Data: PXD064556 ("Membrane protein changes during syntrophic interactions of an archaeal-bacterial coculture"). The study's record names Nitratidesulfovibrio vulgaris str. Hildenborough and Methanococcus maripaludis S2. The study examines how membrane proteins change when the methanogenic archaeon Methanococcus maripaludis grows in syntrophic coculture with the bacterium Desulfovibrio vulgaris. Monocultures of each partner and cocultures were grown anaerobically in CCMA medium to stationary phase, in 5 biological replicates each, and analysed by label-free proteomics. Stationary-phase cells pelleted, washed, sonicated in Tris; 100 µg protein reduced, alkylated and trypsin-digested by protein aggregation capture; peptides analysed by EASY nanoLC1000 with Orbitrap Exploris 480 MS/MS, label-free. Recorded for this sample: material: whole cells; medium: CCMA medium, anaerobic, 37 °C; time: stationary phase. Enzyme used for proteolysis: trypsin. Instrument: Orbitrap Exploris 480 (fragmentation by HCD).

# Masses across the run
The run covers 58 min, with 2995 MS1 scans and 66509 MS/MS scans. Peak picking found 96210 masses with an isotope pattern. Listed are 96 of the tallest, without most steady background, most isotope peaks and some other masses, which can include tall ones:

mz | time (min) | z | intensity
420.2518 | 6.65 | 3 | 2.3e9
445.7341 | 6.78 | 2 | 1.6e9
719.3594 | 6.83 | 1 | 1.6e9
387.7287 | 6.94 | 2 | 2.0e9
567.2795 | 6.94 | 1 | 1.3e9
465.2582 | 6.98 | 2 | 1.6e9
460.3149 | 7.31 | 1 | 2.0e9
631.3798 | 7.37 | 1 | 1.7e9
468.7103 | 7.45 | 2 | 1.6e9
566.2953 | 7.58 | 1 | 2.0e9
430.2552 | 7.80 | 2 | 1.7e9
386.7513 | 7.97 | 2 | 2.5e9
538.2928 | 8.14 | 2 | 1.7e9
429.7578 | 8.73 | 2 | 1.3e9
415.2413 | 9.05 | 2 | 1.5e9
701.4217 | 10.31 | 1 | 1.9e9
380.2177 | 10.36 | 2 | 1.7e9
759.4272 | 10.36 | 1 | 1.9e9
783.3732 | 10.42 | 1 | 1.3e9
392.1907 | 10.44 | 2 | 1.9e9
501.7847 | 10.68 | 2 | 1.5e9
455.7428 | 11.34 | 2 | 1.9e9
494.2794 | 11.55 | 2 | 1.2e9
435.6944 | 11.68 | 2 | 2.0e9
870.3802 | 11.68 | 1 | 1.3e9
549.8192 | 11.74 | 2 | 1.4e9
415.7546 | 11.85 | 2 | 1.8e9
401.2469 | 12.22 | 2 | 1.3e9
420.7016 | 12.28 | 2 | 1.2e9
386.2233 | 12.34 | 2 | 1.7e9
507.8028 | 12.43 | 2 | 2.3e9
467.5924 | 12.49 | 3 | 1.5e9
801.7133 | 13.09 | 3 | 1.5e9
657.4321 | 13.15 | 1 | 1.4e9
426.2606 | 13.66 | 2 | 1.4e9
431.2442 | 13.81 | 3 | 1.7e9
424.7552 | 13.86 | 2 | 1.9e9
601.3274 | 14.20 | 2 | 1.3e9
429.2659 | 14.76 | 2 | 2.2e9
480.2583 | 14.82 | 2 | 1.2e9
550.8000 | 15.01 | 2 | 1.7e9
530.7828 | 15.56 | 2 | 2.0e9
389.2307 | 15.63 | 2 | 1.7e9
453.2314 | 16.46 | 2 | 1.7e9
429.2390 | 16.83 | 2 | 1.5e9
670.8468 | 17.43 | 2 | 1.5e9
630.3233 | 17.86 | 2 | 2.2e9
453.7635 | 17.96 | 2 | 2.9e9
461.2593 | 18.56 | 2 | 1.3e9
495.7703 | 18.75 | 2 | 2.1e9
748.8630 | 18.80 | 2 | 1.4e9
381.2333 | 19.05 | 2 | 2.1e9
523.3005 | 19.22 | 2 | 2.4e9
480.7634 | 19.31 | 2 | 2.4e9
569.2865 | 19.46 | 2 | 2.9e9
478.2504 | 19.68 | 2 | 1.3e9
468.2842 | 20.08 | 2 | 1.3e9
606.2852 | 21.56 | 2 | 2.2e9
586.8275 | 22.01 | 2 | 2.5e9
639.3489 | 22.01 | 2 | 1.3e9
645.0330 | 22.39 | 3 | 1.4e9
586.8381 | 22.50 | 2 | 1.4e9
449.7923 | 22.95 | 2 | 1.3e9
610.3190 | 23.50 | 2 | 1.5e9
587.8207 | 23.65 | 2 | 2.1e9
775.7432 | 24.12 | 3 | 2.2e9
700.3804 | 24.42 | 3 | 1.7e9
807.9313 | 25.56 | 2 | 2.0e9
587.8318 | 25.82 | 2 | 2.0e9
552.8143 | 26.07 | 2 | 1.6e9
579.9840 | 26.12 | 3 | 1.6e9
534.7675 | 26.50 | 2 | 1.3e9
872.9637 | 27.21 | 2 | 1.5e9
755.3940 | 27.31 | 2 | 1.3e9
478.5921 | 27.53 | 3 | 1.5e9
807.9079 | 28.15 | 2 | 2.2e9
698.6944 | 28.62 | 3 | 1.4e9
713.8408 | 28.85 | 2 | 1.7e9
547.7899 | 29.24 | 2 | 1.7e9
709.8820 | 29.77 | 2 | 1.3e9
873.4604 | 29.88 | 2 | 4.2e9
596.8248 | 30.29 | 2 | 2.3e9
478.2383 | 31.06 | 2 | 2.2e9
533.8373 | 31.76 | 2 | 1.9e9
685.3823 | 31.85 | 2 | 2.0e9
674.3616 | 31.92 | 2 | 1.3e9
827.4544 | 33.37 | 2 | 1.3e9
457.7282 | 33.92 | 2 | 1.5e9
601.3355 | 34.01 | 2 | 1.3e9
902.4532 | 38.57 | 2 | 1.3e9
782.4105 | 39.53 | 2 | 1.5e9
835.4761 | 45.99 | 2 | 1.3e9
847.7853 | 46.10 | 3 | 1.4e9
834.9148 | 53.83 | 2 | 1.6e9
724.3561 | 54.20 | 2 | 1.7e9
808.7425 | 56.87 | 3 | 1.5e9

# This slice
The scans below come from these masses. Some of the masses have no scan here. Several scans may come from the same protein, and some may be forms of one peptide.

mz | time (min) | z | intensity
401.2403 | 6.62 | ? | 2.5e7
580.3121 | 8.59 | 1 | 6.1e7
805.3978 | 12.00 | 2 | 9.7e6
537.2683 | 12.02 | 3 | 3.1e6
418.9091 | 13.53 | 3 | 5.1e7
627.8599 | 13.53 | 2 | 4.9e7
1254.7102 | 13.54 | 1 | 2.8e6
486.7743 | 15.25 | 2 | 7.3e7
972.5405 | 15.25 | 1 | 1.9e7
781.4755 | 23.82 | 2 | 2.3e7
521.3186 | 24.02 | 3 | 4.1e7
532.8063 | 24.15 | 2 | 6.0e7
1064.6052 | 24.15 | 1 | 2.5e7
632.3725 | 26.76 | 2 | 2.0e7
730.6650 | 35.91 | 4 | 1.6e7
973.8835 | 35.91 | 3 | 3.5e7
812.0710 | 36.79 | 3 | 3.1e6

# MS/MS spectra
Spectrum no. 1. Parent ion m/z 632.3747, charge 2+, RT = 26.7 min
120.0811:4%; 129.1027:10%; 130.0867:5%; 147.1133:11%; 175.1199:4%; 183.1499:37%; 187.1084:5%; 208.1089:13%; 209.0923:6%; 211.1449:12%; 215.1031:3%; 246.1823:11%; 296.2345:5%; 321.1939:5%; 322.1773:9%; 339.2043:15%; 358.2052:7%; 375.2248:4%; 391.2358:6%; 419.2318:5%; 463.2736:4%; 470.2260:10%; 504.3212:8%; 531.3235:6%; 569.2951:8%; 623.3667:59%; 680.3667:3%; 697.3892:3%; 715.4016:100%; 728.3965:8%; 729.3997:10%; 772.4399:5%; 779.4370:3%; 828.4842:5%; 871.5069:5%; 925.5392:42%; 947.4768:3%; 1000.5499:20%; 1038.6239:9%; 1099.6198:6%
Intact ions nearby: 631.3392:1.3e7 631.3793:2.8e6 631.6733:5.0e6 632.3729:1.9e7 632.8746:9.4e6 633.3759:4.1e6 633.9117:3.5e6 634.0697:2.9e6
Hits: {"QPIPIPSGVEVK": 0.99}
Source protein: Large ribosomal subunit protein uL6 (rplF, Q72CG5, Nitratidesulfovibrio vulgaris)
What each peak is:
- y1-H2O, 129.1027
- y1-NH3, 130.0867
- y1, 147.1133
- PI-CO internal, 183.1499
- b2-H2O, 208.1089
- b2-NH3, 209.0923
- PI internal, 211.1449
- y2, 246.1823
- b3-H2O, 321.1939
- b3-NH3, 322.1773
- b3, 339.2043
- y7++, 358.2052
- y3, 375.2248
- b4-NH3, 419.2318
- y9++, 463.2736
- PSGVE internal, 470.2260
- PSGVEV internal, 569.2951
- precursor-H2O++, 623.3667
- y7-H2O, 697.3892
- y7, 715.4016
- b8-H2O, 772.4399
- y8, 828.4842
- b9-H2O, 871.5069
- y9, 925.5392
- b10-H2O, 1000.5499
- y10, 1038.6239
- b11-H2O, 1099.6198

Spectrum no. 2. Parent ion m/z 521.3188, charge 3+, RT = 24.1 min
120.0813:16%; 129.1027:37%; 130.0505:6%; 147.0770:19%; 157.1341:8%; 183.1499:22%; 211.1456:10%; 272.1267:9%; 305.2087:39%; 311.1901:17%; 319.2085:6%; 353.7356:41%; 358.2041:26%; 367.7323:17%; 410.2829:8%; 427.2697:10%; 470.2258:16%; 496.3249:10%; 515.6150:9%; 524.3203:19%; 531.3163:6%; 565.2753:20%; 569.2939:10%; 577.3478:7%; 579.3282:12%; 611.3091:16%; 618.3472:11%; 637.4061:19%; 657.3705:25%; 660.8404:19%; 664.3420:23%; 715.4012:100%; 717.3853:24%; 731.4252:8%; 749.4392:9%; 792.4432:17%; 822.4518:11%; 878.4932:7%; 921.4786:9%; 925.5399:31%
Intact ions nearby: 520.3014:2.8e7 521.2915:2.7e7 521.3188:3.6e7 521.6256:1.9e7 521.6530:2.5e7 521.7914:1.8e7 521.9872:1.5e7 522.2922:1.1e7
Against scan 1, this peptide measures about 298.20 Da heavier. The peaks in common include that scan's y7, y7++ and y9. Shifted by that mass: that scan's b3 to 637.4061 (b6 here).
Hits: {"IGKQPIPIPSGVEVK": 0.99}
Source protein: Large ribosomal subunit protein uL6 (rplF, Q72CG5, Nitratidesulfovibrio vulgaris)
What each peak is:
- y1-H2O, 129.1027
- b6++, 319.2085
- y7++, 358.2041
- b7++, 367.7323
- b4, 427.2697
- PSGVE internal, 470.2258
- a5, 496.3249
- b5, 524.3203
- y5, 531.3163
- PSGVEV internal, 569.2939
- y6, 618.3472
- b6, 637.4061
- y7, 715.4012
- y9, 925.5399
Another precursor seems to contribute: KLVNWEKVENFR, charge 3, m/z 521.29; its peaks: y4 565.2753, y5 664.3420, y6 792.4432, y7 921.4786

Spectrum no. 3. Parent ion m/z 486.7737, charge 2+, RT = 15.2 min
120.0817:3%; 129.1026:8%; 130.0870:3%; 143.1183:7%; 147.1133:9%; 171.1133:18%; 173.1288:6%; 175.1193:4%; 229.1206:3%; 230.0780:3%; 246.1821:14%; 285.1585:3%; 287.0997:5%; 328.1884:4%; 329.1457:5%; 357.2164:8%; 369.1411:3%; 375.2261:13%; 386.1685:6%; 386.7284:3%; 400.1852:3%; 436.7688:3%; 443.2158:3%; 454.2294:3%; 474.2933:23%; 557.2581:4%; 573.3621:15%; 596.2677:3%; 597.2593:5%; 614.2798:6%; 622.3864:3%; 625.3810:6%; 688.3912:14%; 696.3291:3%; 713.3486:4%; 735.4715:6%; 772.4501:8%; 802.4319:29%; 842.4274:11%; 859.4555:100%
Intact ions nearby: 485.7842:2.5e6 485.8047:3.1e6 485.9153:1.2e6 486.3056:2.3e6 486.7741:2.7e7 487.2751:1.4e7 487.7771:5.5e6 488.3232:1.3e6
Hits: {"IGNDVVEVK": 0.99}
Source protein: Large ribosomal subunit protein uL6 (rplF, Q72CG5, Nitratidesulfovibrio vulgaris)
What each peak is:
- y1-H2O, 129.1026
- y1-NH3, 130.0870
- a2, 143.1183
- y1, 147.1133
- b2, 171.1133
- VE internal, 229.1206
- ND internal, 230.0780
- y2, 246.1821
- b3, 285.1585
- GND internal, 287.0997
- VVE internal, 328.1884
- NDV internal, 329.1457
- y3-H2O, 357.2164
- y3, 375.2261
- GNDV internal, 386.1685
- b4, 400.1852
- DVVE internal, 443.2158
- y4, 474.2933
- y5, 573.3621
- y6, 688.3912
- y7, 802.4319
- y8-NH3, 842.4274
- y8, 859.4555

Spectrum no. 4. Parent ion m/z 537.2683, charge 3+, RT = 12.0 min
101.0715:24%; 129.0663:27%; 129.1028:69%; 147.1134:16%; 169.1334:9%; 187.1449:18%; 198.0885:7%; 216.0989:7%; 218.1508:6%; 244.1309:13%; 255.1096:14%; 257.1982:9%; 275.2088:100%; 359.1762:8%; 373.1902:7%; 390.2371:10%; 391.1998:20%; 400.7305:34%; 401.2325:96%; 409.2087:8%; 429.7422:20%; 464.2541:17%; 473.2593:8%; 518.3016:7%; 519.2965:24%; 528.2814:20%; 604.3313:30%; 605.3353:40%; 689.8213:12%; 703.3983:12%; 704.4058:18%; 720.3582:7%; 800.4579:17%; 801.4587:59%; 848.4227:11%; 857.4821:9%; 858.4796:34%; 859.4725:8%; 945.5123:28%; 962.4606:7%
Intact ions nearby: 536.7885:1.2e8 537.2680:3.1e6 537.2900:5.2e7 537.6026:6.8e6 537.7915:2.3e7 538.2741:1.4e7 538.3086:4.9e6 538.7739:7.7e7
Hits: {"TIQEYGSAQDDVRK": 0.60, "TVSATQNFEKNENK": 0.10, "none of these": 0.30}
More than one sequence is compatible with the scan.
Source protein: GTP cyclohydrolase III (gch3, Q6M066, Methanococcus maripaludis), if the peptide is right
What each peak is (top candidate):
- immonium Q, 101.0715
- y1-H2O, 129.1028
- y1, 147.1134
- a2, 187.1449
- y12-NH3++, 689.8213

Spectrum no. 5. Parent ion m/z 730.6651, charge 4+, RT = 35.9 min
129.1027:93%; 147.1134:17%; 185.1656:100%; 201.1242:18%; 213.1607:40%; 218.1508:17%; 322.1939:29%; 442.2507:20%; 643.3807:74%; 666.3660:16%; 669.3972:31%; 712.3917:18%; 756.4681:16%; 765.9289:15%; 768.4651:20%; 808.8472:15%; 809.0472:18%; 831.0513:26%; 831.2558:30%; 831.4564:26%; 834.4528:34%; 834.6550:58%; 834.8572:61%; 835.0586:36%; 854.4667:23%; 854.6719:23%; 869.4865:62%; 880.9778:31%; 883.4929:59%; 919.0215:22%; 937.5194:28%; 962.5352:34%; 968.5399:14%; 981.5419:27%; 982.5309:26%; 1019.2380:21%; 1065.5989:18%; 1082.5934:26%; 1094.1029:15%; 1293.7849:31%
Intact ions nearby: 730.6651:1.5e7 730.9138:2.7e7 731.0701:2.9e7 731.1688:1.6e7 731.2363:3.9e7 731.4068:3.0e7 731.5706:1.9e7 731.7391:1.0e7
Hits: {"VAVKGDVVDLSVGYSHPVLIDLPAGISAK": 0.90}
Source protein: Large ribosomal subunit protein uL6 (rplF, Q72CG5, Nitratidesulfovibrio vulgaris)
What each peak is:
- y1-H2O, 129.1027
- y1, 147.1134
- VL-CO internal, 185.1656
- y2-NH3, 201.1242
- VL internal, 213.1607
- y2, 218.1508
- y7++, 322.1939
- b9++, 442.2507
- y7, 643.3807
- b7, 669.3972
- y8, 756.4681
- b8, 768.4651
- y9-NH3, 854.4667
- y17++, 869.4865
- b9, 883.4929
- y18++, 919.0215
- y19++, 962.5352
- b19++, 968.5399
- b11-H2O, 1065.5989
- b21++, 1082.5934
- y13, 1293.7849

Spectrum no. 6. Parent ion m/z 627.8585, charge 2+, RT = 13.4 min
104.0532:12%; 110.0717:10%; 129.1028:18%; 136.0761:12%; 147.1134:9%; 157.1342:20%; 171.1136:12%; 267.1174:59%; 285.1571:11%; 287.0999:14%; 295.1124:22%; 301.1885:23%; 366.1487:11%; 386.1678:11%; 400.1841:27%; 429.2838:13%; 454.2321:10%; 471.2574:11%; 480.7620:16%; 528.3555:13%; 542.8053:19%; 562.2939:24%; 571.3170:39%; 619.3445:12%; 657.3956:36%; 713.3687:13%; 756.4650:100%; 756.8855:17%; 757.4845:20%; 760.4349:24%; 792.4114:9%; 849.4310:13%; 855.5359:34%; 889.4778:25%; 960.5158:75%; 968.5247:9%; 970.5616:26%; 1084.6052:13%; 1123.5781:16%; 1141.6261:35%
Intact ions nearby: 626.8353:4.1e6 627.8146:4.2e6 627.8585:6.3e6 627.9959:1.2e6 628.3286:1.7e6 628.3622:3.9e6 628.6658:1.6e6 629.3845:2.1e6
Compared with scan 3, the neutral mass is about 282.17 Da heavier. The peaks in common include scan 3's b2, b3, b4 and y1. Moved by the same mass: scan 3's y2 to 528.3555 (y5 here), y3 to 657.3956 (y6 here), y4 to 756.4650 (y7 here), y5 to 855.5359 (y8 here), y6 to 970.5616 (y9 here).
Hits: {"IGNDVVEVKGPK": 0.99}
Source protein: Large ribosomal subunit protein uL6 (rplF, Q72CG5, Nitratidesulfovibrio vulgaris)
What each peak is:
- y1-H2O, 129.1028
- y1, 147.1134
- b2, 171.1136
- b3, 285.1571
- GND internal, 287.0999
- y3, 301.1885
- GNDV internal, 386.1678
- b4, 400.1841
- y4, 429.2838
- y5, 528.3555
- y10++, 542.8053
- y11++, 571.3170
- precursor-NH3++, 619.3445
- y6, 657.3956
- y7, 756.4650
- y8, 855.5359
- y9, 970.5616
- y10, 1084.6052
- y11, 1141.6261
Another precursor seems to contribute: MYAEAERLGSK, charge 2, m/z 627.81; its peaks: b2 295.1124, b3 366.1487, y7 760.4349, y8 889.4778, y9 960.5158, y10 1123.5781

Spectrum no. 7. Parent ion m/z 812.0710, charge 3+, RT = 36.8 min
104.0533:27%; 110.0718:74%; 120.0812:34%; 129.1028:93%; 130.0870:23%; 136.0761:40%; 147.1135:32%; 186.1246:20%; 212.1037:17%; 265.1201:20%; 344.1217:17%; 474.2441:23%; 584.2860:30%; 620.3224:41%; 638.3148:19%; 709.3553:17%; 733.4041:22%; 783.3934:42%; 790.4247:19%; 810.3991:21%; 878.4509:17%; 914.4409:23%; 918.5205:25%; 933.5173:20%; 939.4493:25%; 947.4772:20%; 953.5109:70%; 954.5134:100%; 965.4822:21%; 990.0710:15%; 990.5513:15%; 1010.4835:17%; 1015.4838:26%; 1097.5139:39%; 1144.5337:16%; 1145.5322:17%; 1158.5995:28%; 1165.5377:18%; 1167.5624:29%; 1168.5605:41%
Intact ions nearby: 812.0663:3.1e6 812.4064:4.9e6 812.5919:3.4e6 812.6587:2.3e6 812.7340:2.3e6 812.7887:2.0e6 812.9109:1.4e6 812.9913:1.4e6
Hits: {"NRYPFTVSMAVASAETAYEAQK": 0.99}
Source protein: GTP cyclohydrolase III (gch3, Q6M066, Methanococcus maripaludis)
What each peak is:
- immonium M, 104.0533
- immonium F, 120.0812
- y1-H2O, 129.1028
- y1-NH3, 130.0870
- immonium Y, 136.0761
- y1, 147.1135
- b8-H2O++, 474.2441
- b10++, 584.2860
- y5, 638.3148
- y6, 709.3553
- y7, 810.3991
- b7, 878.4509
- y8, 939.4493
- b8-H2O, 947.4772
- b8, 965.4822
- y9, 1010.4835
- y10, 1097.5139
- b21++, 1144.5337
- b10, 1167.5624
- y11, 1168.5605

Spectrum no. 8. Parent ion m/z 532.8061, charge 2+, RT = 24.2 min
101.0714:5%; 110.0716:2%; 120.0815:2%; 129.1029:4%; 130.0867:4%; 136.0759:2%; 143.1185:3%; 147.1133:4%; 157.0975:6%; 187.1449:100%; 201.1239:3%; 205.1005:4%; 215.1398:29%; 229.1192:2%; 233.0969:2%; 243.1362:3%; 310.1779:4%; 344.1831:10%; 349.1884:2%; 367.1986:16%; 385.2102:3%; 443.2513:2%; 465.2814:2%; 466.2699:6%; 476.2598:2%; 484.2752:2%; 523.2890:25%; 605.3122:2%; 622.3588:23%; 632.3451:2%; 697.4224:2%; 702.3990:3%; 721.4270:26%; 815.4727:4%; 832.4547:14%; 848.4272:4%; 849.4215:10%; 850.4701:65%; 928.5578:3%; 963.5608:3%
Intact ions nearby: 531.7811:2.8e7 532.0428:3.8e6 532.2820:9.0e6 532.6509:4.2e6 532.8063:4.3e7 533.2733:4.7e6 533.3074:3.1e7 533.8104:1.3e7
Hits: {"TLEVVGVGYK": 0.99}
Source protein: Large ribosomal subunit protein uL6 (rplF, Q72CG5, Nitratidesulfovibrio vulgaris)
What each peak is:
- y1-H2O, 129.1029
- y1-NH3, 130.0867
- immonium Y, 136.0759
- y1, 147.1133
- VG internal, 157.0975
- a2, 187.1449
- EV-CO internal, 201.1239
- b2, 215.1398
- EV internal, 229.1192
- LE internal, 243.1362
- y2, 310.1779
- b3, 344.1831
- y3-H2O, 349.1884
- y3, 367.1986
- EVVG internal, 385.2102
- b4, 443.2513
- y4, 466.2699
- y5, 523.2890
- y6, 622.3588
- y7, 721.4270
- y8-H2O, 832.4547
- y8, 850.4701
- y9, 963.5608

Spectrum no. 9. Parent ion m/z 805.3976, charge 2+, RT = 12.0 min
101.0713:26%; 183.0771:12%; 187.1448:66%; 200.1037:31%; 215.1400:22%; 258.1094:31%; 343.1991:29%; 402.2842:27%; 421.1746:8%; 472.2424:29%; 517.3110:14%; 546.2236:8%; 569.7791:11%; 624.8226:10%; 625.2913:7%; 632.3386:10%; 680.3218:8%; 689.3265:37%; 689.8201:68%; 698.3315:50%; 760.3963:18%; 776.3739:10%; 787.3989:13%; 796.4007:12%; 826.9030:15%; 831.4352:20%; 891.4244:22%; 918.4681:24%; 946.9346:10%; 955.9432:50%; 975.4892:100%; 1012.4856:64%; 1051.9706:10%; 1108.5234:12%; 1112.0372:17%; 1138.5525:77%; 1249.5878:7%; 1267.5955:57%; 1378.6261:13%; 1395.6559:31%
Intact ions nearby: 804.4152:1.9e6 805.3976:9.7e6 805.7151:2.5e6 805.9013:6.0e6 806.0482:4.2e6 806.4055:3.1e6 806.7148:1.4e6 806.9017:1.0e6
Hits: {"TIQEYGSAQDDVRK": 0.99}
Source protein: GTP cyclohydrolase III (gch3, Q6M066, Methanococcus maripaludis)
What each peak is:
- immonium Q, 101.0713
- a2, 187.1448
- AQ internal, 200.1037
- b2, 215.1400
- QE internal, 258.1094
- b3, 343.1991
- y3, 402.2842
- QEY internal, 421.1746
- b4, 472.2424
- y4, 517.3110
- y10++, 569.7791
- y11-H2O++, 625.2913
- y5, 632.3386
- y12-H2O++, 689.3265
- y12-NH3++, 689.8201
- y12++, 698.3315
- y6, 760.3963
- y7, 831.4352
- y8, 918.4681
- y9, 975.4892
- y10, 1138.5525
- y11-H2O, 1249.5878
- y11, 1267.5955
- y12-NH3, 1378.6261
- y12, 1395.6559

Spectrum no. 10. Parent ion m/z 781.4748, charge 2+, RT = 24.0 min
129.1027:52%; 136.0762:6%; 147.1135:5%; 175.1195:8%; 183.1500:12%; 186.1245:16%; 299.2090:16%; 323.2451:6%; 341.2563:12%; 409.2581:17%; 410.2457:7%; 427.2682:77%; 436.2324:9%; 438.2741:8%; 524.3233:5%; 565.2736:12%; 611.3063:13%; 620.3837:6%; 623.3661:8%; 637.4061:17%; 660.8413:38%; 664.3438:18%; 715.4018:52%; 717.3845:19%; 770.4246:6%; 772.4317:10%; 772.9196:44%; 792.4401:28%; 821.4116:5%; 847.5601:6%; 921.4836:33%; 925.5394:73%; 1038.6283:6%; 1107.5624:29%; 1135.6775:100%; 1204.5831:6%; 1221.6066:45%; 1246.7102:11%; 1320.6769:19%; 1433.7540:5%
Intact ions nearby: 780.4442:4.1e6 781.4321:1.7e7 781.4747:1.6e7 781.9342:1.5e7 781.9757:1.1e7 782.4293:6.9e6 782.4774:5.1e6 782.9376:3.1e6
The same neutral mass as scan 2, in a different charge state and at about the same time. Recurring here: scan 2's b4, b5, b6, y7 and y9.
Hits: {"IGKQPIPIPSGVEVK": 0.90}
Source protein: Large ribosomal subunit protein uL6 (rplF, Q72CG5, Nitratidesulfovibrio vulgaris)
What each peak is:
- y1-H2O, 129.1027
- y1, 147.1135
- GK internal, 186.1245
- b3, 299.2090
- b4-H2O, 409.2581
- b4-NH3, 410.2457
- b4, 427.2682
- b5, 524.3233
- b6-NH3, 620.3837
- y12-H2O++, 623.3661
- b6, 637.4061
- y7, 715.4018
- y9, 925.5394
- y10, 1038.6283
- y11, 1135.6775
- y12-NH3, 1246.7102
Another precursor seems to contribute: KLVNWEKVENFR, charge 2, m/z 781.43; its peaks: y1 175.1195, b3 341.2563, y3 436.2324, y4 565.2736, y5 664.3438, b6 770.4246, y6 792.4401, y7 921.4836, y8 1107.5624, y9 1221.6066, y10 1320.6769, y11 1433.7540

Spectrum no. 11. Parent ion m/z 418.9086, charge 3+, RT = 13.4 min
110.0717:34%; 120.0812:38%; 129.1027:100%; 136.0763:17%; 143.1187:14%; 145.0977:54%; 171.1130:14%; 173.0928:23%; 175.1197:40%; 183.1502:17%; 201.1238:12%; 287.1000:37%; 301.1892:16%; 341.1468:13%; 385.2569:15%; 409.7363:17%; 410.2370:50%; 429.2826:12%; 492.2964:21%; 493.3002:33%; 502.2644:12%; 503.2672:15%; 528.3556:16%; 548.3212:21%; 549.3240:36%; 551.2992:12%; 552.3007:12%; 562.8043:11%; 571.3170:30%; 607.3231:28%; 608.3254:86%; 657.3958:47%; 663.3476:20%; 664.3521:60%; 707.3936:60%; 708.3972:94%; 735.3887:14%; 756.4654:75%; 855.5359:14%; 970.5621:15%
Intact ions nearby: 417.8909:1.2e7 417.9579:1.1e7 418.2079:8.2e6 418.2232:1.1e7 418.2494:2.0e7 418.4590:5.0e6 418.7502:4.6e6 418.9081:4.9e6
Same neutral mass as scan 6, at another charge and at about the same time. Recurring here: scan 6's y3, y4, y5, y6, y7, y8, y9 and y11++.
Hits: {"IGNDVVEVKGPK": 0.99}
Source protein: Large ribosomal subunit protein uL6 (rplF, Q72CG5, Nitratidesulfovibrio vulgaris)
What each peak is:
- y1-H2O, 129.1027
- a2, 143.1187
- b2, 171.1130
- GND internal, 287.1000
- y3, 301.1892
- y4, 429.2826
- y5, 528.3556
- y11-NH3++, 562.8043
- y11++, 571.3170
- y6, 657.3958
- y7, 756.4654
- y8, 855.5359
- y9, 970.5621

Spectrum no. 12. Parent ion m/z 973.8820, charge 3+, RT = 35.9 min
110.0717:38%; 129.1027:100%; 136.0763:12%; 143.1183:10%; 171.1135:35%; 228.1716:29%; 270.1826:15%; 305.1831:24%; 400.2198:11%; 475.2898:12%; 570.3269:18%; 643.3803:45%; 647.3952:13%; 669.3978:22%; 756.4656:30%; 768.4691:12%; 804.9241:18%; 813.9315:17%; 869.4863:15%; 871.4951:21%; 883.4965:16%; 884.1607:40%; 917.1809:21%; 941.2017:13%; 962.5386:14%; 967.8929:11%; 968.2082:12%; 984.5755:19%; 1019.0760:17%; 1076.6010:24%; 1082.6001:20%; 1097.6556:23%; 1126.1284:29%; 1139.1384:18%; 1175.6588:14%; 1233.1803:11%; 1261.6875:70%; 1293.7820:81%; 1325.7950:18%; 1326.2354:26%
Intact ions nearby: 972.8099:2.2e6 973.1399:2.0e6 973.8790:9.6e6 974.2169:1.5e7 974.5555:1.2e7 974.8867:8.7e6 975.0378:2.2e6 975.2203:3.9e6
The same neutral mass as scan 5, in a different charge state and at about the same time. Shared peaks include scan 5's b8, b9, b21++, y7, y8, y13, y17++ and y19++.
Hits: {"VAVKGDVVDLSVGYSHPVLIDLPAGISAK": 0.99}
Source protein: Large ribosomal subunit protein uL6 (rplF, Q72CG5, Nitratidesulfovibrio vulgaris)
What each peak is:
- immonium H, 110.0717
- y1-H2O, 129.1027
- immonium Y, 136.0763
- a2, 143.1183
- b2, 171.1135
- VK internal, 228.1716
- b3, 270.1826
- y3, 305.1831
- VKGD internal, 400.2198
- y5, 475.2898
- b6, 570.3269
- y7, 643.3803
- y13++, 647.3952
- b7, 669.3978
- y8, 756.4656
- b8, 768.4691
- b16-H2O++, 804.9241
- b16++, 813.9315
- y17++, 869.4863
- y9, 871.4951
- b9, 883.4965
- y26+++, 884.1607
- y27+++, 917.1809
- y19++, 962.5386
- precursor-NH3+++, 968.2082
- y10, 984.5755
- y20++, 1019.0760
- y21++, 1076.6010
- b21++, 1082.6001
- y11, 1097.6556
- y22++, 1126.1284
- b22++, 1139.1384
- y23++, 1175.6588
- y24++, 1233.1803
- y25++, 1261.6875
- y13, 1293.7820

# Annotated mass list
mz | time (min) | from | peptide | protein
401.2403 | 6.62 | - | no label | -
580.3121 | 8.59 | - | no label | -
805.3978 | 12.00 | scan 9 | TIQEYGSAQDDVRK | gch3
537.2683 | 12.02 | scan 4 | TIQEYGSAQDDVRK (uncertain) | gch3, if the peptide is right
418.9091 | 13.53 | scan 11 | IGNDVVEVKGPK | rplF
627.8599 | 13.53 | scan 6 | IGNDVVEVKGPK | rplF
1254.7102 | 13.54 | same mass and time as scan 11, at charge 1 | IGNDVVEVKGPK | rplF
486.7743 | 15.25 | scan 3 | IGNDVVEVK | rplF
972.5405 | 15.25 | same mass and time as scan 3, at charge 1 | IGNDVVEVK | rplF
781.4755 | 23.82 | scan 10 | IGKQPIPIPSGVEVK | rplF
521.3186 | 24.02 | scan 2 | IGKQPIPIPSGVEVK | rplF
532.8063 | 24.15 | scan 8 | TLEVVGVGYK | rplF
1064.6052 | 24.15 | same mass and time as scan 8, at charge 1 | TLEVVGVGYK | rplF
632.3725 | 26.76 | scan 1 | QPIPIPSGVEVK | rplF
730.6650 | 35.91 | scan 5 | VAVKGDVVDLSVGYSHPVLIDLPAGISAK | rplF
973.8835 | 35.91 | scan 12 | VAVKGDVVDLSVGYSHPVLIDLPAGISAK | rplF
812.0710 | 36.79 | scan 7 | NRYPFTVSMAVASAETAYEAQK | gch3

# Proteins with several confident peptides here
- Scans 1, 2, 3, 5, 6, 8, 10, 11 and 12: 6 peptides of Large ribosomal subunit protein uL6 (rplF, Q72CG5, Nitratidesulfovibrio vulgaris). These scans cover residues 4-30 and 86-124 of its 179 residues.
- Scans 7 and 9: 2 peptides of GTP cyclohydrolase III (gch3, Q6M066, Methanococcus maripaludis). These scans cover residues 78-99 and 104-117 of its 266 residues. Scan 4 may belong here too.